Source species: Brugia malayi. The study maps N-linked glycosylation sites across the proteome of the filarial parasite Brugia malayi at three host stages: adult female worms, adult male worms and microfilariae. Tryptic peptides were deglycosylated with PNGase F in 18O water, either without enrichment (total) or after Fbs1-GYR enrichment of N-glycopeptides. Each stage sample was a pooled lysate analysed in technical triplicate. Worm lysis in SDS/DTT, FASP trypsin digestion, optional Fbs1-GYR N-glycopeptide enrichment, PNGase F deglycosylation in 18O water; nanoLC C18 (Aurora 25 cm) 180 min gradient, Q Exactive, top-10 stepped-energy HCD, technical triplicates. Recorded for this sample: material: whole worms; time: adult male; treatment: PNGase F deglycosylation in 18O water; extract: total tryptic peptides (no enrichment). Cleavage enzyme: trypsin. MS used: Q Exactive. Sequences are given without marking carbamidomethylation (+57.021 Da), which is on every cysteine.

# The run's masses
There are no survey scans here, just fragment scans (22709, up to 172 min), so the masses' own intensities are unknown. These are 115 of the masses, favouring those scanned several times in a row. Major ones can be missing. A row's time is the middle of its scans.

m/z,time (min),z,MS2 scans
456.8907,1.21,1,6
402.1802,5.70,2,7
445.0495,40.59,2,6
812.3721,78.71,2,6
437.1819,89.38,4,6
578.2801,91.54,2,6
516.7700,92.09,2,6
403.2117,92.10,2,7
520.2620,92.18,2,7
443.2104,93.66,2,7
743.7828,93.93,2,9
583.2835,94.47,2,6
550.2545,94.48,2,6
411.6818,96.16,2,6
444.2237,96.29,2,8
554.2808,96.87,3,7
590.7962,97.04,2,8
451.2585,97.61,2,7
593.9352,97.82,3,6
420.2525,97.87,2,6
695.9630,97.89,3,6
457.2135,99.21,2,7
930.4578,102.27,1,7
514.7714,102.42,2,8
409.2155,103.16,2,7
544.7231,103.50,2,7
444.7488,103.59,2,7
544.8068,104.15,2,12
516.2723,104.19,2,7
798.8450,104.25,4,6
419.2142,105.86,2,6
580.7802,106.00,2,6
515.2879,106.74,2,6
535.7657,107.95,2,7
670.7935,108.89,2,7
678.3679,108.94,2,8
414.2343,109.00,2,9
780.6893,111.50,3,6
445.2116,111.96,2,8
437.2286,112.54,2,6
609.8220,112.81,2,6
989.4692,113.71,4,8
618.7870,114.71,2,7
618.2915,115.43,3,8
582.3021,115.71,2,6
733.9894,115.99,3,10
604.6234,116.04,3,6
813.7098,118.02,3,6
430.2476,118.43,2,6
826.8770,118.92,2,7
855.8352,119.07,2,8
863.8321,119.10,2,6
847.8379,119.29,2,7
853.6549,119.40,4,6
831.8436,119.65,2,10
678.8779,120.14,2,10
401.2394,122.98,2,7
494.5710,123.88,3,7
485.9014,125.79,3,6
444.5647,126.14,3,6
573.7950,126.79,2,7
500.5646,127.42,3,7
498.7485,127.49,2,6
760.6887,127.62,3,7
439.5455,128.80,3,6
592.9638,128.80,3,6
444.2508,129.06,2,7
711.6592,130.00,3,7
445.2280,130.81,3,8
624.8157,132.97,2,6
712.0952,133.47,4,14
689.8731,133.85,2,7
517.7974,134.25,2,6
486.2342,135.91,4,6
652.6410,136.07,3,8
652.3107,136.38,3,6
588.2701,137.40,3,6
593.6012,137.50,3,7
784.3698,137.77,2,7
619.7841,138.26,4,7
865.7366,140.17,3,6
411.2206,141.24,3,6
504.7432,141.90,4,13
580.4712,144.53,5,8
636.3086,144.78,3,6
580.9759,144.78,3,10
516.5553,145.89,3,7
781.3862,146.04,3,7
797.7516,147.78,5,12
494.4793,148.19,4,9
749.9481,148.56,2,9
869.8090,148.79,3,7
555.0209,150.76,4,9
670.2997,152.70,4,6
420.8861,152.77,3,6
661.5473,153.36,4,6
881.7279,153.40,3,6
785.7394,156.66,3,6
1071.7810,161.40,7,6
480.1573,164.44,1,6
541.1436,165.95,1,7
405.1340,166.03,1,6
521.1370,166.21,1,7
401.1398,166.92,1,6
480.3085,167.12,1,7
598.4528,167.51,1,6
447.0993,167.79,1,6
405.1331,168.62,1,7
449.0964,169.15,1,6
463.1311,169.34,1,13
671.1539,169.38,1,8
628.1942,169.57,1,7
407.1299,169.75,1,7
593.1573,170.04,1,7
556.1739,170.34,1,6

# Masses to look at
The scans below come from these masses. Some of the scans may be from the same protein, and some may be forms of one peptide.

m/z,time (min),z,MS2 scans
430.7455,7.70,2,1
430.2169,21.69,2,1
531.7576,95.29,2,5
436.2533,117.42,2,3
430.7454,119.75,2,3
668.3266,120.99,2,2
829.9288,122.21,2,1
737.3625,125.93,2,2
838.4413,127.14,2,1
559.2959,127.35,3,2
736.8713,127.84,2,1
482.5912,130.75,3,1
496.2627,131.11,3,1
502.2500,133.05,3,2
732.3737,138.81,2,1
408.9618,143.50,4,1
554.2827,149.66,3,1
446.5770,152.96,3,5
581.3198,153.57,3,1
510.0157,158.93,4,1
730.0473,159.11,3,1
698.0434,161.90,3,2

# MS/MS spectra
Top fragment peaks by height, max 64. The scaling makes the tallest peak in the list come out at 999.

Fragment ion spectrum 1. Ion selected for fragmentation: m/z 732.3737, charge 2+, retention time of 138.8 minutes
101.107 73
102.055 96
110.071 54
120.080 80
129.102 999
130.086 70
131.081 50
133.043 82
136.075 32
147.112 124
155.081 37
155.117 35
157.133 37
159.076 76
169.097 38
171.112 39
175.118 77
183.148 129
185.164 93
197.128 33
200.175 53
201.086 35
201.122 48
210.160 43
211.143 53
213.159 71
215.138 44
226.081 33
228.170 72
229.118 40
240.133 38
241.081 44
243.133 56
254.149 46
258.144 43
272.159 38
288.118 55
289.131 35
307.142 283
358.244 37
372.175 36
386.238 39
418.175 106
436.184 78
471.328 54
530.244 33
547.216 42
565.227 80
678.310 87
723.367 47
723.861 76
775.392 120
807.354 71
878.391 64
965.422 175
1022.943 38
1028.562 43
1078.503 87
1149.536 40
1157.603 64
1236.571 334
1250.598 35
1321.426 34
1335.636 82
Labelled peaks: {"y1 +K": 147.112, "y2 +C": 307.142, "y3 +E": 436.184, "y4 +E": 565.227, "y5 +L": 678.310, "y6 +E": 807.354, "y7 +A": 878.391, "y8 +S": 965.422, "y9 +L": 1078.503, "y10 +A": 1149.536, "y11 +S": 1236.571, "y12 +V": 1335.636, "b2 +KV": 228.170, "b4 +SA": 386.238, "b10": 1028.562, "b11 +E": 1157.603, "y1-H2O": 129.102, "y1-NH3": 130.086, "y2-H2O": 289.131, "y3-H2O": 418.175, "y4-H2O": 547.216, "b2-H2O": 210.160, "b2-NH3": 211.143, "a1": 101.107, "a2": 200.175, "a4": 358.244, "precursor-H2O^2+": 723.367, "precursor-NH3^2+": 723.861, "SA-CO internal": 131.081, "SA internal": 159.076, "AE internal": 201.086, "LS internal": 201.122, "EL-CO internal": 215.138, "VSA-H2O internal": 240.133, "EL internal": 243.133, "SAL-H2O internal": 254.149, "VSA internal": 258.144, "SAL internal": 272.159, "SAE internal": 288.118, "ELE internal": 372.175, "Imm-E": 102.055, "Imm-C(cam)": 133.043}
Suggested sequence: KVSALSAELEECK
Chance of being right: 0.99

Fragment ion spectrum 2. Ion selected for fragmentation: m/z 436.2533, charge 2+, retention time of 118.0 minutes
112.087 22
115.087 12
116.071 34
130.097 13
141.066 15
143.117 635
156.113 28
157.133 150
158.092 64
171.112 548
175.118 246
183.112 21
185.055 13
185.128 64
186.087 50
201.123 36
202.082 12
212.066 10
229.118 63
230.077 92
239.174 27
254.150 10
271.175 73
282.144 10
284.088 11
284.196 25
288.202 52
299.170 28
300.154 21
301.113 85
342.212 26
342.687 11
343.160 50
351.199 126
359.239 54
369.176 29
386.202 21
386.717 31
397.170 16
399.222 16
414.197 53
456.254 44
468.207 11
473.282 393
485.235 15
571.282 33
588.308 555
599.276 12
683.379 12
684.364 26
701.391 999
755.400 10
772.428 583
Labelled peaks: {"y1 +R": 175.118, "y2 +I": 288.202, "y3 +A": 359.239, "y4 +N": 473.282, "y5 +D": 588.308, "y6 +L": 701.391, "y6^2+": 351.199, "y7 +A": 772.428, "y7^2+": 386.717, "b2 +VA": 171.112, "b3 +L": 284.196, "b4 +D": 399.222, "y1-NH3": 158.092, "y2-NH3": 271.175, "y3-NH3": 342.212, "y4-NH3": 456.254, "y5-NH3": 571.282, "y6-H2O": 683.379, "y6-NH3": 684.364, "y6-NH3^2+": 342.687, "y7-NH3": 755.400, "a2": 143.117, "AL-CO internal": 157.133, "AL internal": 185.128, "NA internal": 186.087, "LD-CO internal": 201.123, "DN-CO internal": 202.082, "LD internal": 229.118, "DN internal": 230.077, "NAI internal": 299.170, "ALD internal": 300.154, "DNA internal": 301.113, "LDN internal": 343.160, "ALDN internal": 414.197, "Imm-R-NH3": 112.087}
Suggested sequence: VALDNAIR
Chance of being right: 0.99

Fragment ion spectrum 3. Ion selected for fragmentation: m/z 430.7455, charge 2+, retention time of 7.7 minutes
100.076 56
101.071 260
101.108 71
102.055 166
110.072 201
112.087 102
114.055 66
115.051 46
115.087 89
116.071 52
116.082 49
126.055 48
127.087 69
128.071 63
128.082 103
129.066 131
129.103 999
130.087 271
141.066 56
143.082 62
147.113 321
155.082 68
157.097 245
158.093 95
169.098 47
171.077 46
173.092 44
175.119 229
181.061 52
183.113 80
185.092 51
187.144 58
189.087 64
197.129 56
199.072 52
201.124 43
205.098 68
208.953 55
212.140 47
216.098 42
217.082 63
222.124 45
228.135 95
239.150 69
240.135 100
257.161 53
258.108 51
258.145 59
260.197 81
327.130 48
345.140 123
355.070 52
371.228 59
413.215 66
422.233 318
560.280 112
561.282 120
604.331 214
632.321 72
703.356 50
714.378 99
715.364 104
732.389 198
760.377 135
Labelled peaks: {"y1 +K": 147.113, "y2 +L": 260.197, "y5 +SEQ": 604.331, "y6 +Q": 732.389, "b2 +KQ": 257.161, "b6": 714.378, "y1-H2O": 129.103, "y1-NH3": 130.087, "y3-NH3": 371.228, "y6-NH3": 715.364, "b2-H2O": 239.150, "b2-NH3": 240.135, "a1": 101.108, "precursor-NH3^2+": 422.233, "QSE-H2O internal": 327.130, "QSE internal": 345.140, "Imm-Q": 101.071, "Imm-E": 102.055}
Suggested sequence: KQSEQLK
Chance of being right: 0.98

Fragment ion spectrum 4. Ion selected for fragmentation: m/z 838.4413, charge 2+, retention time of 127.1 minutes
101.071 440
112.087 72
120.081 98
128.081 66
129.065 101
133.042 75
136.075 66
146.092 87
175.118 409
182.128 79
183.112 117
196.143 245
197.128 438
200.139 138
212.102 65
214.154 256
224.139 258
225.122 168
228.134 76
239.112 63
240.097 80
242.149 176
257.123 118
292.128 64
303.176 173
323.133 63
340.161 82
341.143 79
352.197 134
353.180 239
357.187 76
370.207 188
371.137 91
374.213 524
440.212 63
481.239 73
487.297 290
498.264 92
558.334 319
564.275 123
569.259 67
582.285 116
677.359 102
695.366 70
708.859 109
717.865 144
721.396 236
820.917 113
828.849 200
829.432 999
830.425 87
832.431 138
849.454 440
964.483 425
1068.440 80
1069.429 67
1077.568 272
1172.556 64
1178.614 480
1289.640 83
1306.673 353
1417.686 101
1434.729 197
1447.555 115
Labelled peaks: {"y1 +R": 175.118, "y2 +Q": 303.176, "y3 +A": 374.213, "y4 +L": 487.297, "y5 +A": 558.334, "y6 +Y": 721.396, "y7 +Q": 849.454, "y8 +D": 964.483, "y9 +L": 1077.568, "y10 +T": 1178.614, "y11 +Q": 1306.673, "y12 +Q": 1434.729, "y12^2+": 717.865, "b2 +QL": 242.149, "b3 +Q": 370.207, "b4 +Q": 498.264, "y3-NH3": 357.187, "y7-NH3": 832.431, "y11-NH3": 1289.640, "y12-H2O^2+": 708.859, "b2-H2O": 224.139, "b2-NH3": 225.122, "b3-H2O": 352.197, "b3-NH3": 353.180, "b4-NH3": 481.239, "b5-NH3": 582.285, "b6-NH3": 695.366, "b10-NH3": 1172.556, "a1": 101.071, "a2": 214.154, "precursor-H2O^2+": 829.432, "QQ internal": 257.123, "QY internal": 292.128, "Imm-R-NH3": 112.087, "Imm-Y": 136.075}
Suggested sequence: QLQQTLDQYALAQR
Chance of being right: 0.99

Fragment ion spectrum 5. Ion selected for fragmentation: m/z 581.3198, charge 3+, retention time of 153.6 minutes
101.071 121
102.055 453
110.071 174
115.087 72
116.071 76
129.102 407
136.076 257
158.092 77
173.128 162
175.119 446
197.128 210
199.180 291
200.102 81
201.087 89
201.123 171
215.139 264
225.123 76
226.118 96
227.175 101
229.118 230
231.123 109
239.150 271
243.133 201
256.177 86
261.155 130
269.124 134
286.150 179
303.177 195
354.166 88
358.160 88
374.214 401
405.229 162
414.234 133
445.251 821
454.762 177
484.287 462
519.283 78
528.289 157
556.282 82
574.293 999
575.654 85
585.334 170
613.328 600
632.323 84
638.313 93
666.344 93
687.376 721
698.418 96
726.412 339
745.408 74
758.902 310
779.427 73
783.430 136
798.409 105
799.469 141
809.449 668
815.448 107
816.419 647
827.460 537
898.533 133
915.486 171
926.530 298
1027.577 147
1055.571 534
Labelled peaks: {"y1 +R": 175.119, "y2 +Q": 303.177, "y3 +A": 374.214, "y4 +A": 445.251, "y5 +E": 574.293, "y6 +L": 687.376, "y7 +E": 816.419, "y8 +V": 915.486, "b2 +VR": 256.177, "b4 +ID": 484.287, "b5 +E": 613.328, "b6 +L": 726.412, "b7 +T": 827.460, "b7^2+": 414.234, "b8 +V": 926.530, "b9 +E": 1055.571, "b9^2+": 528.289, "y1-NH3": 158.092, "y2-NH3": 286.150, "y5-H2O": 556.282, "y7-H2O": 798.409, "b2-NH3": 239.150, "b7-H2O": 809.449, "b7-H2O^2+": 405.229, "b8-H2O^2+": 454.762, "b9-H2O^2+": 519.283, "a5": 585.334, "a6": 698.418, "a7": 799.469, "a8": 898.533, "a9": 1027.577, "TV-CO internal": 173.128, "LT-H2O internal": 197.128, "AQ internal": 200.102, "EA internal": 201.087, "TV internal": 201.123, "LT internal": 215.139, "EL-H2O internal": 225.123, "ID internal": 229.118, "EL internal": 243.133, "IDE internal": 358.160, "Imm-Q": 101.071, "Imm-E": 102.055}
Suggested sequence: VRIDELTVELEAAQR
Chance of being right: 0.99

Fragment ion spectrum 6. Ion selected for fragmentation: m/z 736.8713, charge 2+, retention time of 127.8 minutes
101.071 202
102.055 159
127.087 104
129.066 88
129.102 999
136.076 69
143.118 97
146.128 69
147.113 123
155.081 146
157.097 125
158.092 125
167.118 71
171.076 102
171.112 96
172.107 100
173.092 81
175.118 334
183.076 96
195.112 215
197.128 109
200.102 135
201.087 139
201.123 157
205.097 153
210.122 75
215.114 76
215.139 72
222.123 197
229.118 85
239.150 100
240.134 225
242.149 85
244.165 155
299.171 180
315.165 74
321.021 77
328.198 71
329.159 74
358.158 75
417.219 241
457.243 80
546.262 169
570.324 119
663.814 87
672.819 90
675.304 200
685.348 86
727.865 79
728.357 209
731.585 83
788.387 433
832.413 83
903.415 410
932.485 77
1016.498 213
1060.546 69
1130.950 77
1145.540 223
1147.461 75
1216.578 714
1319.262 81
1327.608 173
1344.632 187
Labelled peaks: {"y1 +R": 175.118, "y4 +ANG": 417.219, "y5 +E": 546.262, "y6 +E": 675.304, "y7 +L": 788.387, "y8 +D": 903.415, "y9 +I": 1016.498, "y10 +E": 1145.540, "y11 +A": 1216.578, "y12 +Q": 1344.632, "y12^2+": 672.819, "b3 +KQA": 328.198, "b4 +E": 457.243, "b5 +I": 570.324, "b6 +D": 685.348, "y1-NH3": 158.092, "y2-NH3": 215.114, "y3-NH3": 329.159, "y12-NH3": 1327.608, "y12-H2O^2+": 663.814, "b2-H2O": 239.150, "b2-NH3": 240.134, "precursor-H2O^2+": 727.865, "precursor-NH3^2+": 728.357, "QA-CO internal": 172.107, "AE-CO internal": 173.092, "AE-H2O internal": 183.076, "QA internal": 200.102, "AE internal": 201.087, "ID-CO internal": 201.123, "ID internal": 229.118, "EID internal": 358.158, "Imm-Q": 101.071, "Imm-E": 102.055}
Suggested sequence: KQAEIDLEEANGR
Chance of being right: 0.99

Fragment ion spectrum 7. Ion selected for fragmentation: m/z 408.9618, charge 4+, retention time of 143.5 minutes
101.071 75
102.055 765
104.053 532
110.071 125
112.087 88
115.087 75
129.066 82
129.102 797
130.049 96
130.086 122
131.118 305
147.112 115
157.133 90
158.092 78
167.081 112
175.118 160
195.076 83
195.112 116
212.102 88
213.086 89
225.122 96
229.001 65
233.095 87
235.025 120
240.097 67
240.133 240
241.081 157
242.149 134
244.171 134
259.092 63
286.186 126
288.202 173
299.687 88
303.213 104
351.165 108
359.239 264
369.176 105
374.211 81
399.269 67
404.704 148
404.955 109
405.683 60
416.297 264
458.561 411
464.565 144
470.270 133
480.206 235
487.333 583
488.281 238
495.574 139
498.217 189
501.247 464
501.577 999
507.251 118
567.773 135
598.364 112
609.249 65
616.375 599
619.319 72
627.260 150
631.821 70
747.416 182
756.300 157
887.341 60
Labelled peaks: {"y1 +K": 147.112, "y2 +R": 303.213, "y3 +L": 416.297, "y4 +A": 487.333, "y4^2+": 244.171, "y5 +E": 616.375, "y6 +M": 747.416, "y6^2+": 374.211, "y9^2+ +EEE": 567.773, "y10^2+ +K": 631.821, "y11^3+ +E": 464.565, "y12^3+ +Q": 507.251, "b2 +LQ": 242.149, "y1-H2O": 129.102, "y1-NH3": 130.086, "y2-NH3": 286.186, "y3-NH3": 399.269, "y5-H2O": 598.364, "y5-H2O^2+": 299.687, "b2-NH3": 225.122, "precursor-NH3^4+": 404.704, "EALR internal": 470.270, "Imm-Q": 101.071, "Imm-E": 102.055, "Imm-M": 104.053, "Imm-R-NH3": 112.087, "precursor-NH3^4+ 13C": 404.955}
Suggested sequence: LQEKEEEMEALRK
Chance of being right: 0.99

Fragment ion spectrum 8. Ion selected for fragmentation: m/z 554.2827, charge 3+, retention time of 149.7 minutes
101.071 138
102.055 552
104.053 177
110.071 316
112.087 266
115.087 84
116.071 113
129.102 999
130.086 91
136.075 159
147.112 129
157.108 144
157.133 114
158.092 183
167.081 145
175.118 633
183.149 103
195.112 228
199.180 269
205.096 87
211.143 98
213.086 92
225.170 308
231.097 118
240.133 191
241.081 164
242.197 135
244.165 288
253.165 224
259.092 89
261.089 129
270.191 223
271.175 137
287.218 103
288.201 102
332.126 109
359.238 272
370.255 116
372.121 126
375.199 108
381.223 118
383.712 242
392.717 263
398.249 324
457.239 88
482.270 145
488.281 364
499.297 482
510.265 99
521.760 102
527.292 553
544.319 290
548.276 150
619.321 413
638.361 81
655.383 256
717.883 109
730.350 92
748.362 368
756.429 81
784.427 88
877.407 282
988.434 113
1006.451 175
Labelled peaks: {"y1 +R": 175.118, "y2 +L": 288.201, "y3 +A": 359.238, "y4 +E": 488.281, "y5 +M": 619.321, "y6 +E": 748.362, "y7 +E": 877.407, "y8 +E": 1006.451, "b2 +RL": 270.191, "b3 +Q": 398.249, "b4 +E": 527.292, "b5 +K": 655.383, "b6 +E": 784.427, "b6^2+": 392.717, "b7^2+ +E": 457.239, "b8^2+ +E": 521.760, "y1-H2O": 157.108, "y1-NH3": 158.092, "y2-NH3": 271.175, "y6-H2O": 730.350, "y8-H2O": 988.434, "b2-NH3": 253.165, "b3-NH3": 381.223, "b4-NH3": 510.265, "b5-NH3": 638.361, "b6-H2O^2+": 383.712, "a2": 242.197, "a3": 370.255, "a4": 499.297, "a6": 756.429, "precursor-H2O^3+": 548.276, "EE-CO internal": 231.097, "EE-H2O internal": 241.081, "EE internal": 259.092, "EM internal": 261.089, "MEA internal": 332.126, "Imm-Q": 101.071, "Imm-E": 102.055, "Imm-M": 104.053, "Imm-R-NH3": 112.087}
Suggested sequence: RLQEKEEEMEALR
Chance of being right: 0.99

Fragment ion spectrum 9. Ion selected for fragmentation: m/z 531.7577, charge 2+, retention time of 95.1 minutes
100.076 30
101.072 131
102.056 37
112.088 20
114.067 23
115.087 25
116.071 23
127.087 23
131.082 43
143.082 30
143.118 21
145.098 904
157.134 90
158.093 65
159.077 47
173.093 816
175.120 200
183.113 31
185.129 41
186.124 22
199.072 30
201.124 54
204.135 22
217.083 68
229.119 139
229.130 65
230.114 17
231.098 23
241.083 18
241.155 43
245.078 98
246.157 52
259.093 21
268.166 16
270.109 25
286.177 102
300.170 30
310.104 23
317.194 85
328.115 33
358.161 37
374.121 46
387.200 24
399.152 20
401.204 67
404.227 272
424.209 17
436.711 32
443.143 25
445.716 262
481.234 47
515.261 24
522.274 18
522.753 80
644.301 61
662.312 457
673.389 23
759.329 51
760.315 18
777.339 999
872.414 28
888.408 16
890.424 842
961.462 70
Labelled peaks: {"y1 +R": 175.120, "y2 +A": 246.157, "y3 +A": 317.194, "y4 +S": 404.227, "y6 +EE": 662.312, "y7 +D": 777.339, "y8 +L": 890.424, "y8^2+": 445.716, "y9 +A": 961.462, "y9^2+": 481.234, "b2 +TA": 173.093, "b3 +L": 286.177, "b4 +D": 401.204, "y1-NH3": 158.093, "y2-NH3": 229.130, "y3-NH3": 300.170, "y4-NH3": 387.200, "y5-H2O": 515.261, "y6-H2O": 644.301, "y7-H2O": 759.329, "y7-NH3": 760.315, "y8-H2O": 872.414, "y8-H2O^2+": 436.711, "b3-H2O": 268.166, "a2": 145.098, "precursor-H2O^2+": 522.753, "AA-CO internal": 115.087, "SA-CO internal": 131.082, "AA internal": 143.082, "AL-CO internal": 157.134, "SA internal": 159.077, "AL internal": 185.129, "ES-H2O internal": 199.072, "LD-CO internal": 201.124, "ES internal": 217.083, "LD internal": 229.119, "SAA internal": 230.114, "EE-CO internal": 231.098, "EE-H2O internal": 241.083, "DE internal": 245.078, "EE internal": 259.093, "LDE internal": 358.161, "DEE internal": 374.121, "Imm-E": 102.056, "Imm-R-NH3": 112.088}
Suggested sequence: TALDEESAAR
Chance of being right: 0.99

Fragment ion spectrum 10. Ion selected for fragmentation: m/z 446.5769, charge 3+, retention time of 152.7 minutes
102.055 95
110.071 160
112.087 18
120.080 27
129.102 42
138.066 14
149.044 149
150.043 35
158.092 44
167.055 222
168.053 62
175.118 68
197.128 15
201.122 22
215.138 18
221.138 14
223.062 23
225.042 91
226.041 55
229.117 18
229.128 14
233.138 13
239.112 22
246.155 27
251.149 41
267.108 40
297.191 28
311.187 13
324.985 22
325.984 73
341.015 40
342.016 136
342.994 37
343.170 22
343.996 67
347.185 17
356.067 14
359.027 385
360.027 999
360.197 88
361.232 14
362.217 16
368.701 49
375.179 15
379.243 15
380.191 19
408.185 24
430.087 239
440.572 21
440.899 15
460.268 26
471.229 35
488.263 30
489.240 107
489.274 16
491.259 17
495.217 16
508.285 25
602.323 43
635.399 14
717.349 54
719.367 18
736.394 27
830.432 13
Labelled peaks: {"y1 +R": 175.118, "y2 +A": 246.155, "y3 +N": 360.197, "y4 +E": 489.240, "y5 +L": 602.323, "y6 +D": 717.349, "y7 +L": 830.432, "b3 +KLH": 379.243, "b4 +E": 508.285, "b5^2+ +L": 311.187, "b6 +D": 736.394, "b6^2+": 368.701, "y1-NH3": 158.092, "y2-NH3": 229.128, "y3-NH3": 343.170, "y4-H2O": 471.229, "b3-H2O": 361.232, "b3-NH3": 362.217, "b4-NH3": 491.259, "b6-NH3": 719.367, "precursor-H2O^3+": 440.572, "precursor-NH3^3+": 440.899, "LHE internal": 380.191, "HELD internal": 495.217, "Imm-E": 102.055, "Imm-H": 110.071, "Imm-R-NH3": 112.087}
Suggested sequence: KLHELDLENAR
Chance of being right: 0.99

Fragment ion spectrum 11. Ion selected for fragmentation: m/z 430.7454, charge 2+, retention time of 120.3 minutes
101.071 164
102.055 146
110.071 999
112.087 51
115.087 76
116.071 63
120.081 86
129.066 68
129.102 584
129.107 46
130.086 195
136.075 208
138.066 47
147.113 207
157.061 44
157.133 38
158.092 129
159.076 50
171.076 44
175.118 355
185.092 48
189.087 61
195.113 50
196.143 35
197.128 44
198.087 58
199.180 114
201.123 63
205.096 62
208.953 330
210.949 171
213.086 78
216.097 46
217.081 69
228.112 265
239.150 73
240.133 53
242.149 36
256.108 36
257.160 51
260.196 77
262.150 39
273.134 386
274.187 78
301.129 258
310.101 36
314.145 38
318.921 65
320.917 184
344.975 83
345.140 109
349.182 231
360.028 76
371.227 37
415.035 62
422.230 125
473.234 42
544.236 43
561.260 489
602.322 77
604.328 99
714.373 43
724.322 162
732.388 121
Same precursor as scan 3, but 113 min later. Shared peaks include that scan's b2, b6, y1, y2, y5 and y6.
Labelled peaks: {"y1 +K": 147.113, "y2 +L": 260.196, "y5 +SEQ": 604.328, "y6 +Q": 732.388, "b2 +KQ": 257.160, "b4 +SE": 473.234, "b6 +QL": 714.373, "y1-H2O": 129.102, "y1-NH3": 130.086, "y3-NH3": 371.227, "b2-H2O": 239.150, "b2-NH3": 240.133, "b4-H2O^2+": 228.112, "b6-NH3^2+": 349.182, "precursor-NH3^2+": 422.230, "Imm-Q": 101.071, "Imm-E": 102.055}
Suggested sequence: KQSEQLK
Chance of being right: 0.98

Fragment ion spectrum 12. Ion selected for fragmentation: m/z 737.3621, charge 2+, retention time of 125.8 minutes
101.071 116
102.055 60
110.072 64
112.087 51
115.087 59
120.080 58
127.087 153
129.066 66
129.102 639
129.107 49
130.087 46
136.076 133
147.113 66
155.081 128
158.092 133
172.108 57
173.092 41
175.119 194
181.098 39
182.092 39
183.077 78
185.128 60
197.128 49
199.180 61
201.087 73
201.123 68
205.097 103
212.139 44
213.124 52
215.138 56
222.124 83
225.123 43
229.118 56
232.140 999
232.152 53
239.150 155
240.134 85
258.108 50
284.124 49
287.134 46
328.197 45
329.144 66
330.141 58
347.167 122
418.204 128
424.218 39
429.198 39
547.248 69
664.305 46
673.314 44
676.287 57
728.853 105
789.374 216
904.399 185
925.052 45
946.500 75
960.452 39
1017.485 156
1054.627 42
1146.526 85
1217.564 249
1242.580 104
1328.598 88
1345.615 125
Relative to scan 6, the neutral mass is about 0.98 Da heavier. Recurring here: that scan's b3 and y1. Moved by the same mass: scan 6's y4 to 418.204, y5 to 547.248, y6 to 676.287, y7 to 789.374, y8 to 904.399.
Labelled peaks: {"y1 +R": 175.119, "y2 +G": 232.140, "y3 +N[+0.9840]": 347.167, "y4 +A": 418.204, "y5 +E": 547.248, "y6 +E": 676.287, "y7 +L": 789.374, "y8 +D": 904.399, "y9 +I": 1017.485, "y10 +E": 1146.526, "y11 +A": 1217.564, "y12 +Q": 1345.615, "y12^2+": 673.314, "b3 +KQA": 328.197, "b11": 1242.580, "y1-NH3": 158.092, "y3-NH3": 330.141, "y12-NH3": 1328.598, "y12-H2O^2+": 664.305, "b2-H2O": 239.150, "b2-NH3": 240.134, "precursor-NH3^2+": 728.853, "AE-CO internal": 173.092, "AE-H2O internal": 183.077, "AE internal": 201.087, "ID-CO internal": 201.123, "ID internal": 229.118, "QAE internal": 329.144, "AEID internal": 429.198, "Imm-Q": 101.071, "Imm-E": 102.055, "Imm-R-NH3": 112.087}
Suggested sequence: KQAEIDLEEAN[+0.9840]GR
Chance of being right: 0.99

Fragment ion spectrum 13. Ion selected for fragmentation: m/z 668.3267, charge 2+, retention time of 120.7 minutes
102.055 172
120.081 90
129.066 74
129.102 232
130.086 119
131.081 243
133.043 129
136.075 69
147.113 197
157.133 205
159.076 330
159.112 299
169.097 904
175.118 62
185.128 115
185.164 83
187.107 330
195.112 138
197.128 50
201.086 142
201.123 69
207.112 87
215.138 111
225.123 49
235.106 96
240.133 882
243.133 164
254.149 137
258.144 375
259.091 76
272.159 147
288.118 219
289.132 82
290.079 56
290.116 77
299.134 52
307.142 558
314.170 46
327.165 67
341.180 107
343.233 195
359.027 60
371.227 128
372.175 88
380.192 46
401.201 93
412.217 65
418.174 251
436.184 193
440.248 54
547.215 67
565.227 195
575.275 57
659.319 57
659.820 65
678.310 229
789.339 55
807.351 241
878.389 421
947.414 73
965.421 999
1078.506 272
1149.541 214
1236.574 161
Compared with scan 1, the neutral mass is about 128.09 Da lighter. Shared peaks include that scan's y4, y5, y6, y7, y8, y9, y10 and y11. Moved by the same mass: scan 1's b4 to 258.144 (b3 here).
Labelled peaks: {"y1 +K": 147.113, "y2 +C": 307.142, "y3 +E": 436.184, "y4 +E": 565.227, "y5 +L": 678.310, "y6 +E": 807.351, "y7 +A": 878.389, "y8 +S": 965.421, "y9 +L": 1078.506, "y10 +A": 1149.541, "y10^2+": 575.275, "y11 +S": 1236.574, "b2 +VS": 187.107, "b3 +A": 258.144, "b4 +L": 371.227, "y1-H2O": 129.102, "y1-NH3": 130.086, "y2-H2O": 289.132, "y2-NH3": 290.116, "y3-H2O": 418.174, "y4-H2O": 547.215, "y6-H2O": 789.339, "y8-H2O": 947.414, "b2-H2O": 169.097, "b3-H2O": 240.133, "b5-H2O": 440.248, "a2": 159.112, "a4": 343.233, "precursor-H2O^2+": 659.319, "SA-CO internal": 131.081, "AL-CO internal": 157.133, "SA internal": 159.076, "AL internal": 185.128, "AE internal": 201.086, "LS internal": 201.123, "EL-CO internal": 215.138, "EL-H2O internal": 225.123, "EL internal": 243.133, "SAL-H2O internal": 254.149, "EE internal": 259.091, "SAL internal": 272.159, "SAE internal": 288.118, "EC internal": 290.079, "AEL internal": 314.170, "ELE internal": 372.175, "LSAE internal": 401.201, "Imm-E": 102.055, "Imm-C(cam)": 133.043, "precursor-H2O^2+ 13C": 659.820}
Suggested sequence: VSALSAELEECK
Chance of being right: 0.99

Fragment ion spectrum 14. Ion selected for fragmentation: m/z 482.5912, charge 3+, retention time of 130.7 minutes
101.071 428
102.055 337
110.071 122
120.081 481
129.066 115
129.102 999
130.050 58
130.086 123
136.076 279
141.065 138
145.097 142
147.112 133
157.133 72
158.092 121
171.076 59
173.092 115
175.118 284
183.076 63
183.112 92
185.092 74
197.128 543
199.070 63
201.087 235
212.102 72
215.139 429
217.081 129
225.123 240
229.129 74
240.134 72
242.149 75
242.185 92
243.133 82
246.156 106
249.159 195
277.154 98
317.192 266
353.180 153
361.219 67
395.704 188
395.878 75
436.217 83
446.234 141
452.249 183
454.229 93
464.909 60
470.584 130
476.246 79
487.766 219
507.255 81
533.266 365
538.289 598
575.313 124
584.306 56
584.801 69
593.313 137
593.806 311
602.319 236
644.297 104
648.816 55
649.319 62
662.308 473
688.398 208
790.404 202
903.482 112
Labelled peaks: {"y1 +R": 175.118, "y2 +A": 246.156, "y3 +A": 317.192, "y4 +E": 446.234, "y5 +S": 533.266, "y6 +E": 662.308, "y7 +K": 790.404, "y7^2+": 395.704, "y8 +L": 903.482, "y8^2+": 452.249, "y9^2+ +A": 487.766, "y10^2+ +T": 538.289, "y11^2+ +Q": 602.319, "b2 +EL": 243.133, "y1-NH3": 158.092, "y2-NH3": 229.129, "y6-H2O": 644.297, "y11-H2O^2+": 593.313, "y11-NH3^2+": 593.806, "b2-H2O": 225.123, "b3-H2O": 353.180, "b4-H2O": 454.229, "a1": 102.055, "a2": 215.139, "TA-CO internal": 145.097, "TA internal": 173.092, "EA-H2O internal": 183.076, "ES-H2O internal": 199.070, "EA internal": 201.087, "ES internal": 217.081, "LQ internal": 242.149, "LK internal": 242.185, "Imm-Q": 101.071}
Suggested sequence: ELQTALKESEAAR
Chance of being right: 0.99
Probable second peptide in the scan: YLIVDVSR, 2+, precursor 482.78. Ions: b2 277.154, y3 361.219, y4 476.246, y5 575.313, y6 688.398

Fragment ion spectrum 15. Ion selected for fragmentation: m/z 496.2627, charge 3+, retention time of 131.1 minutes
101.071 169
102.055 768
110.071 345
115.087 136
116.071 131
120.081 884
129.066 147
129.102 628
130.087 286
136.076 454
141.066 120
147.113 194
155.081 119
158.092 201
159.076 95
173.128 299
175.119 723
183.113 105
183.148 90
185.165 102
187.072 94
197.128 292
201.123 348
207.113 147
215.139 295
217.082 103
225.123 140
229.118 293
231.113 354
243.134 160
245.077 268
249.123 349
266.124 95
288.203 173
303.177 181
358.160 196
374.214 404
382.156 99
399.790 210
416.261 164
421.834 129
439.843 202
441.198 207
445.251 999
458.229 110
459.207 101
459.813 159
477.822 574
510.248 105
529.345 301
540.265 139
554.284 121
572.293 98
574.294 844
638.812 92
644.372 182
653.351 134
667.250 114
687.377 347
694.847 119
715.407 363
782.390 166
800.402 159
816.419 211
Against scan 5, the neutral mass is about 255.17 Da lighter. The peaks in common include scan 5's y1, y2, y3, y4, y5, y6 and y7. Shifted by that mass: scan 5's b4 to 229.118 (b2 here), b5 to 358.160 (b3 here), b7 to 572.293 (b5 here), b9 to 800.402 (b7 here).
Labelled peaks: {"y1 +R": 175.119, "y2 +Q": 303.177, "y3 +A": 374.214, "y4 +A": 445.251, "y5 +E": 574.294, "y6 +L": 687.377, "y7 +E": 816.419, "b2 +ID": 229.118, "b3 +E": 358.160, "b5 +LT": 572.293, "b7 +VE": 800.402, "y1-NH3": 158.092, "b5-H2O": 554.284, "b6-H2O": 653.351, "b7-H2O": 782.390, "a2": 201.123, "DELT internal": 459.207, "Imm-Q": 101.071, "Imm-E": 102.055}
Suggested sequence: IDELTVELEAAQR
Chance of being right: 0.98

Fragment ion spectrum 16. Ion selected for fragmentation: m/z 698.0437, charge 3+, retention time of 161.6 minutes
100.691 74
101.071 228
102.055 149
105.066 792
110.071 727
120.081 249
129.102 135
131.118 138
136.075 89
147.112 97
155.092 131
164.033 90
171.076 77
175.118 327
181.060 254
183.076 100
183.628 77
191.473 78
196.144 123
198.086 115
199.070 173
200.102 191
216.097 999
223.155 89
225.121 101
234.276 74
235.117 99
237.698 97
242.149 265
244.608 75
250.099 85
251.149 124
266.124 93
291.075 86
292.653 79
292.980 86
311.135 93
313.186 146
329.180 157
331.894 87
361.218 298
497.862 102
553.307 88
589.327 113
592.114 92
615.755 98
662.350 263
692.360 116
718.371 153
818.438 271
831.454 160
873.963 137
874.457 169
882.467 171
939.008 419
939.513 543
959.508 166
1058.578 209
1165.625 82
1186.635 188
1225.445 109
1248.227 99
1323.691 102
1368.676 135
Labelled peaks: {"y1 +R": 175.118, "y3 +SV": 361.218, "y5 +LD": 589.327, "y6 +E": 718.371, "y7 +L": 831.454, "y8 +Q": 959.508, "y9 +V": 1058.578, "y10 +Q": 1186.635, "y11 +H": 1323.691, "y11^2+": 662.350, "y14^2+ +AQL": 818.438, "y15^2+ +Q": 882.467, "y16^2+ +L": 939.008, "b2 +SQ": 216.097, "b3 +L": 329.180, "y15-NH3^2+": 873.963, "b2-H2O": 198.086, "b2-NH3": 199.070, "precursor-NH3^3+": 692.360, "QA internal": 200.102, "LH-CO internal": 223.155, "QL internal": 242.149, "LH internal": 251.149, "HQ internal": 266.124, "LQA internal": 313.186, "Imm-Q": 101.071, "Imm-E": 102.055, "Imm-H": 110.071, "y15-NH3^2+ 13C": 874.457, "y16^2+ 13C": 939.513}
Suggested sequence: SQLQAQLHQVQLELDSVR
Chance of being right: 0.99

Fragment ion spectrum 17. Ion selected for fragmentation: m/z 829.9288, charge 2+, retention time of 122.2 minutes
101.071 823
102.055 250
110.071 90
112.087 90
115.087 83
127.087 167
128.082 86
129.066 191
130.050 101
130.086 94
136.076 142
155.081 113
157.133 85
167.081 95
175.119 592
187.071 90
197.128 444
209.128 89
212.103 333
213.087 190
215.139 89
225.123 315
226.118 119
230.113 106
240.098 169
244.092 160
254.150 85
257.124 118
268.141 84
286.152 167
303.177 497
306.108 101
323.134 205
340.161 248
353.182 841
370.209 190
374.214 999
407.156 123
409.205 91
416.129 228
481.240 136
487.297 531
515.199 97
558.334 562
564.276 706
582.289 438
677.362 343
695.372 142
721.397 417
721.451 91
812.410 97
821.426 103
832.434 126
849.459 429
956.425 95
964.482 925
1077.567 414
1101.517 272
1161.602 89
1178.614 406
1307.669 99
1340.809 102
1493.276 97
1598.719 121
Relative to scan 4, the neutral mass is about 17.02 Da lighter. The peaks in common include that scan's y3, y4, y5, y6, y7, y8, y9 and y10. Shifted by that mass: that scan's b2 to 225.123, b3 to 353.182, b4 to 481.240.
Labelled peaks: {"y1 +R": 175.119, "y2 +Q": 303.177, "y3 +A": 374.214, "y4 +L": 487.297, "y5 +A": 558.334, "y6 +Y": 721.397, "y7 +Q": 849.459, "y8 +D": 964.482, "y9 +L": 1077.567, "y10 +T": 1178.614, "b2 +[-17.0265]-QL": 225.123, "b3 +Q": 353.182, "b4 +Q": 481.240, "b5 +T": 582.289, "b6 +L": 695.372, "b9 +DQY": 1101.517, "y2-NH3": 286.152, "y7-NH3": 832.434, "b5-H2O": 564.276, "b6-H2O": 677.362, "a2": 197.128, "QT-H2O internal": 212.103, "TL internal": 215.139, "QT internal": 230.113, "DQ internal": 244.092, "QQ internal": 257.124, "LQQ internal": 370.209, "DQY internal": 407.156, "Imm-Q": 101.071, "Imm-R-NH3": 112.087, "Imm-Y": 136.076}
Suggested sequence: [-17.0265]-QLQQTLDQYALAQR
Chance of being right: 0.99

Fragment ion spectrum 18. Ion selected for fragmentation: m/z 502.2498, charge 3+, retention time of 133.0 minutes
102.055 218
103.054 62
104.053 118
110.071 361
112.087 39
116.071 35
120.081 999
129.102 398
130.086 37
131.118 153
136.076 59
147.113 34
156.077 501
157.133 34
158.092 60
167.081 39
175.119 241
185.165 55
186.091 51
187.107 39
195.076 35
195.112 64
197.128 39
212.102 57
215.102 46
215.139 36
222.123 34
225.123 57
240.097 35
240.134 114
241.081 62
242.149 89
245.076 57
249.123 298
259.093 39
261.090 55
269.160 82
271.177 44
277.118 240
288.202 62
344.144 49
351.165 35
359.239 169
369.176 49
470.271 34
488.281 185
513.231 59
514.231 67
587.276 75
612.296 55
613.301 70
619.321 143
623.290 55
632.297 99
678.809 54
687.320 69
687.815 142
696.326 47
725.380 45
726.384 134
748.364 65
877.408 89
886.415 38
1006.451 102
Against scan 7, this peptide measures about 128.09 Da lighter. Recurring here: scan 7's b2. Moved by the same mass: that scan's y2 to 175.119 (y1 here), y3 to 288.202 (y2 here), y4 to 359.239 (y3 here), y5 to 488.281 (y4 here), y6 to 619.321 (y5 here).
Labelled peaks: {"y1 +R": 175.119, "y2 +L": 288.202, "y3 +A": 359.239, "y4 +E": 488.281, "y5 +M": 619.321, "y6 +E": 748.364, "y7 +E": 877.408, "y8 +E": 1006.451, "y10^2+ +EK": 632.297, "y11^2+ +Q": 696.326, "b2 +LQ": 242.149, "b7": 886.415, "y1-NH3": 158.092, "y2-NH3": 271.177, "y4-H2O": 470.271, "y10-H2O^2+": 623.290, "y11-H2O^2+": 687.320, "y11-NH3^2+": 687.815, "b2-NH3": 225.123, "Imm-E": 102.055, "Imm-M": 104.053, "Imm-R-NH3": 112.087}
Suggested sequence: LQEKEEEMEALR
Chance of being right: 0.99

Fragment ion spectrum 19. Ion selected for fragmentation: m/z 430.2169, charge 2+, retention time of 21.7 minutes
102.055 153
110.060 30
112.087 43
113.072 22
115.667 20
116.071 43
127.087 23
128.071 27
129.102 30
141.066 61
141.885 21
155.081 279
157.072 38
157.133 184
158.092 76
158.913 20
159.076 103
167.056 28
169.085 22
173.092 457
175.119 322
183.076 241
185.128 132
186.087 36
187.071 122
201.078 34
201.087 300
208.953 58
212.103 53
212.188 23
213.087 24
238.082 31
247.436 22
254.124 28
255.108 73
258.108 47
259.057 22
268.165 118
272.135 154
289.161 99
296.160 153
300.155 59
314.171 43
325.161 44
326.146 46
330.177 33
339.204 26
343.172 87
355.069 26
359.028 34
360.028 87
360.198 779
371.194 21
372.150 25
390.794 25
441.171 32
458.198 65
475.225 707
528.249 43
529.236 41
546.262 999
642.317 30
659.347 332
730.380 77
Labelled peaks: {"y1 +R": 175.119, "y2 +N": 289.161, "y3 +A": 360.198, "y4 +D": 475.225, "y5 +A": 546.262, "y6 +L": 659.347, "y6^2+": 330.177, "y7 +A": 730.380, "b2 +EA": 201.087, "b3 +L": 314.171, "y1-NH3": 158.092, "y2-NH3": 272.135, "y3-NH3": 343.172, "y4-NH3": 458.198, "y5-H2O": 528.249, "y5-NH3": 529.236, "y6-NH3": 642.317, "b2-H2O": 183.076, "b3-H2O": 296.160, "a1": 102.055, "a2": 173.092, "AL-CO internal": 157.133, "AD-CO internal": 159.076, "AL internal": 185.128, "AN internal": 186.087, "AD internal": 187.071, "ADA internal": 258.108, "LAD internal": 300.155, "ALAD internal": 371.194, "ADAN internal": 372.150, "Imm-R-NH3": 112.087}
Suggested sequence: EALADANR
Chance of being right: 0.99

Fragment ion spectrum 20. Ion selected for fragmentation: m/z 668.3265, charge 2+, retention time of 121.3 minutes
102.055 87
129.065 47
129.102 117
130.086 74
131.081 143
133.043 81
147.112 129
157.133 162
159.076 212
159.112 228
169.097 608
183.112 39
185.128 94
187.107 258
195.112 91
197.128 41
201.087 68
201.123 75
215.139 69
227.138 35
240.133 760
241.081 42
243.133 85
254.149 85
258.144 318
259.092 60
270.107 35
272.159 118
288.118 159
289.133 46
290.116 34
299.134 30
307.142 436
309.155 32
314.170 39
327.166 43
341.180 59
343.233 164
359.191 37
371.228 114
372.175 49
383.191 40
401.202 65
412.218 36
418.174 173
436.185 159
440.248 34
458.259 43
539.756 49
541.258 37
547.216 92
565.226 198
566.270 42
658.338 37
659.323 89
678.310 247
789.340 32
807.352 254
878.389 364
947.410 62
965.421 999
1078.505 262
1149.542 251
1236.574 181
Same precursor as scan 13. Shared peaks include that scan's y4, y5, y6, y7, y8, y9, y10 and y11.
Labelled peaks: {"y1 +K": 147.112, "y2 +C": 307.142, "y3 +E": 436.185, "y4 +E": 565.226, "y5 +L": 678.310, "y6 +E": 807.352, "y7 +A": 878.389, "y8 +S": 965.421, "y9 +L": 1078.505, "y9^2+": 539.756, "y10 +A": 1149.542, "y11 +S": 1236.574, "b2 +VS": 187.107, "b3 +A": 258.144, "b4 +L": 371.228, "b5 +S": 458.259, "b7 +AE": 658.338, "y1-H2O": 129.102, "y1-NH3": 130.086, "y2-H2O": 289.133, "y2-NH3": 290.116, "y3-H2O": 418.174, "y4-H2O": 547.216, "y6-H2O": 789.340, "y8-H2O": 947.410, "y10-H2O^2+": 566.270, "b2-H2O": 169.097, "b3-H2O": 240.133, "b5-H2O": 440.248, "a2": 159.112, "a4": 343.233, "precursor-H2O^2+": 659.323, "SA-CO internal": 131.081, "AL-CO internal": 157.133, "SA internal": 159.076, "LS-H2O internal": 183.112, "AL internal": 185.128, "AE internal": 201.087, "LS internal": 201.123, "EL-CO internal": 215.139, "EE-H2O internal": 241.081, "EL internal": 243.133, "SAL-H2O internal": 254.149, "EE internal": 259.092, "SAE-H2O internal": 270.107, "SAL internal": 272.159, "SAE internal": 288.118, "AEL internal": 314.170, "SALS internal": 359.191, "ELE internal": 372.175, "LSAE internal": 401.202, "Imm-E": 102.055, "Imm-C(cam)": 133.043}
Suggested sequence: VSALSAELEECK
Chance of being right: 0.99

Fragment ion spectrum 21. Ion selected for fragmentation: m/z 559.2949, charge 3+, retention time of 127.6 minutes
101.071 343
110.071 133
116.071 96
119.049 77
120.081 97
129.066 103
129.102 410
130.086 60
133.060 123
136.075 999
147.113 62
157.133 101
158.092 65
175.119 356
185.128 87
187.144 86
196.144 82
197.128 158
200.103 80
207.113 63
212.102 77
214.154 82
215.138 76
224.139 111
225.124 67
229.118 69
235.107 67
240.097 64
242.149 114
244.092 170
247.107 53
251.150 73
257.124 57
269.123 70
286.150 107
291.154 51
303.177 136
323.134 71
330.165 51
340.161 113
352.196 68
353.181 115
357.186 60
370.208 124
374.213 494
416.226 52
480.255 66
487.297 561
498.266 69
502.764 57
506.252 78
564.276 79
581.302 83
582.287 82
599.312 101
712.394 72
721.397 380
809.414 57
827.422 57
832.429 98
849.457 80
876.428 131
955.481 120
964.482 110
The same neutral mass as scan 4, at another charge and at about the same time. Recurring here: scan 4's b4, y1, y2, y3, y4, y6, y7 and y8.
Labelled peaks: {"y1 +R": 175.119, "y2 +Q": 303.177, "y3 +A": 374.213, "y4 +L": 487.297, "y6 +YA": 721.397, "y7 +Q": 849.457, "y8 +D": 964.482, "b2 +QL": 242.149, "b3 +Q": 370.208, "b4 +Q": 498.266, "b5 +T": 599.312, "b6 +L": 712.394, "b7 +D": 827.422, "b8 +Q": 955.481, "y1-NH3": 158.092, "y2-NH3": 286.150, "y3-NH3": 357.186, "y7-NH3": 832.429, "b2-H2O": 224.139, "b2-NH3": 225.124, "b3-H2O": 352.196, "b3-NH3": 353.181, "b4-H2O": 480.255, "b5-H2O": 581.302, "b5-NH3": 582.287, "b7-H2O": 809.414, "a1": 101.071, "a2": 214.154, "AL-CO internal": 157.133, "AL internal": 185.128, "TL-CO internal": 187.144, "TL-H2O internal": 197.128, "AQ internal": 200.103, "YA-CO internal": 207.113, "TL internal": 215.138, "LD internal": 229.118, "YA internal": 235.107, "DQ internal": 244.092, "QQ internal": 257.124, "TLD internal": 330.165, "Imm-Y": 136.075}
Suggested sequence: QLQQTLDQYALAQR
Chance of being right: 0.99

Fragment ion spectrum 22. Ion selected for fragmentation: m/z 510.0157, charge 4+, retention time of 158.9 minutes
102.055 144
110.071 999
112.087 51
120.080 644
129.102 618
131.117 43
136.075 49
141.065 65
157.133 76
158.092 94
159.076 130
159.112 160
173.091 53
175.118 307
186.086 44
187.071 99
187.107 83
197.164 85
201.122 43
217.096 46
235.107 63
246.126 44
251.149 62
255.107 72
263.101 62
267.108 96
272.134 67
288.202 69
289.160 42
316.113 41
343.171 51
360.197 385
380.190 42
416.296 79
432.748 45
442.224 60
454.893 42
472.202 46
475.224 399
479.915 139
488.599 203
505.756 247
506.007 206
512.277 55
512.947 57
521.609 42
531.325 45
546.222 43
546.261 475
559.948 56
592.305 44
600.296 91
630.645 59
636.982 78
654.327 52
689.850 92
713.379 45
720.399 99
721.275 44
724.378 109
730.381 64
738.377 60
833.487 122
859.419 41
Compared with scan 19, this peptide measures about 1177.61 Da heavier. Shared peaks include scan 19's y1, y2, y3, y4, y5 and y7.
Labelled peaks: {"y1 +R": 175.118, "y2 +N": 289.160, "y3 +A": 360.197, "y4 +D": 475.224, "y5 +A": 546.261, "y7 +AL": 730.381, "y8 +E": 859.419, "y12^3+": 442.224, "y13^3+ +L": 479.915, "y17^3+": 636.982, "b5": 600.296, "b6 +L": 713.379, "b11^2+": 654.327, "b12^2+ +A": 689.850, "b14^3+ +LA": 521.609, "b15^3+ +D": 559.948, "y1-NH3": 158.092, "y2-NH3": 272.134, "y3-NH3": 343.171, "precursor-NH3^4+": 505.756, "AD-CO internal": 159.076, "AN internal": 186.086, "AD internal": 187.071, "LH internal": 251.149, "HE internal": 267.108, "LHE internal": 380.190, "LQDD internal": 472.202, "Imm-E": 102.055, "Imm-H": 110.071, "Imm-R-NH3": 112.087, "precursor-NH3^4+ 13C": 506.007}
Suggested sequence: KLQDDLHEAKEALADANR
Chance of being right: 0.99

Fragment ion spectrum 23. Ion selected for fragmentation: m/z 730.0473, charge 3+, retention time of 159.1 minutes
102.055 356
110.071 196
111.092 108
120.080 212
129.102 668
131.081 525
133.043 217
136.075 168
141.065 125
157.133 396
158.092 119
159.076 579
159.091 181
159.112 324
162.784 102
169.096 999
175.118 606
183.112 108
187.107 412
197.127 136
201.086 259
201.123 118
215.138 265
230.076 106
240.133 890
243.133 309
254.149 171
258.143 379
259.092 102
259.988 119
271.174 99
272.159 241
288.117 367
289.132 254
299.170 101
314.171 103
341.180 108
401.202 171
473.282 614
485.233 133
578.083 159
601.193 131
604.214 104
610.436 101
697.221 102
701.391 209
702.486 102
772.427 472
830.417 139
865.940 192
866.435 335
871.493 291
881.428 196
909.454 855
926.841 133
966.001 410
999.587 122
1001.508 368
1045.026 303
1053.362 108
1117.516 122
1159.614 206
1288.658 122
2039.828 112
Against scan 13, this peptide measures about 852.48 Da heavier. Shared peaks include scan 13's b2 and b3. Shifted by that mass, divided by the ion's charge: scan 13's y1 to 999.587 (y9 here), y2 to 1159.614 (y10 here), y3 to 1288.658 (y11 here), y10^2+ to 1001.508 (y18^2+ here).
Labelled peaks: {"y1 +R": 175.118, "y4 +NAI": 473.282, "y6 +LD": 701.391, "y7 +A": 772.427, "y8 +V": 871.493, "y9 +K": 999.587, "y10 +C": 1159.614, "y11 +E": 1288.658, "y14^2+ +ELE": 830.417, "y15^2+ +A": 865.940, "y16^2+ +S": 909.454, "y17^2+ +L": 966.001, "y18^2+ +A": 1001.508, "y19^2+ +S": 1045.026, "b2 +VS": 187.107, "b3 +A": 258.143, "y1-NH3": 158.092, "y2-NH3": 271.174, "b2-H2O": 169.096, "b3-H2O": 240.133, "a2": 159.112, "SA-CO internal": 131.081, "SA-H2O internal": 141.065, "SA internal": 159.076, "LS-H2O internal": 183.112, "AE internal": 201.086, "LS internal": 201.123, "EL-CO internal": 215.138, "DN internal": 230.076, "EL internal": 243.133, "SAL-H2O internal": 254.149, "EE internal": 259.092, "SAL internal": 272.159, "SAE internal": 288.117, "CK internal": 289.132, "NAI internal": 299.170, "AEL internal": 314.171, "LSAE internal": 401.202, "Imm-E": 102.055, "Imm-C(cam)": 133.043, "y15^2+ 13C": 866.435}
Suggested sequence: VSALSAELEECKVALDNAIR
Chance of being right: 0.99

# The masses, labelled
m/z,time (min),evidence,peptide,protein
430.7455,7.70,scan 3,KQSEQLK,Paramyosin (Q01202)
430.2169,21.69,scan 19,EALADANR,Paramyosin (Q01202)
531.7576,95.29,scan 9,TALDEESAAR,Paramyosin (Q01202)
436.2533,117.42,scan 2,VALDNAIR,Paramyosin (Q01202)
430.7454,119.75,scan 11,KQSEQLK,Paramyosin (Q01202)
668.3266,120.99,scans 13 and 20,VSALSAELEECK,Paramyosin (Q01202)
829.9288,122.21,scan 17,[-17.0265]-QLQQTLDQYALAQR,Paramyosin (Q01202)
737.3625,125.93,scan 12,KQAEIDLEEAN[+0.9840]GR,Paramyosin (Q01202)
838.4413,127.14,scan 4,QLQQTLDQYALAQR,Paramyosin (Q01202)
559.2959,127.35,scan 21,QLQQTLDQYALAQR,Paramyosin (Q01202)
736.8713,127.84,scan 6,KQAEIDLEEANGR,Paramyosin (Q01202)
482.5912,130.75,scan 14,ELQTALKESEAAR,Paramyosin (Q01202)
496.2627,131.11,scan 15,IDELTVELEAAQR,Paramyosin (Q01202)
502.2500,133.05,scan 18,LQEKEEEMEALR,Paramyosin (Q01202)
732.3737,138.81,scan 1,KVSALSAELEECK,Paramyosin (Q01202)
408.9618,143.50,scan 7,LQEKEEEMEALRK,Paramyosin (Q01202)
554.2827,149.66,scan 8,RLQEKEEEMEALR,Paramyosin (Q01202)
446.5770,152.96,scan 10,KLHELDLENAR,Paramyosin (Q01202)
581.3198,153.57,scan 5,VRIDELTVELEAAQR,Paramyosin (Q01202)
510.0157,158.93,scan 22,KLQDDLHEAKEALADANR,Paramyosin (Q01202)
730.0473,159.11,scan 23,VSALSAELEECKVALDNAIR,Paramyosin (Q01202)
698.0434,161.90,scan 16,SQLQAQLHQVQLELDSVR,Paramyosin (Q01202)

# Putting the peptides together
- Scans 1, 2, 3, 4, 5, 6, 7, 8, 9, 10, 11, 12, 13, 14, 15, 16, 17, 18, 19, 20, 21, 22 and 23: 18 peptides of Paramyosin (Q01202). These scans cover residues 259-286, 390-404, 436-464, 471-483, 507-520, 578-584, 596-630 and 633-645 of its 880 residues.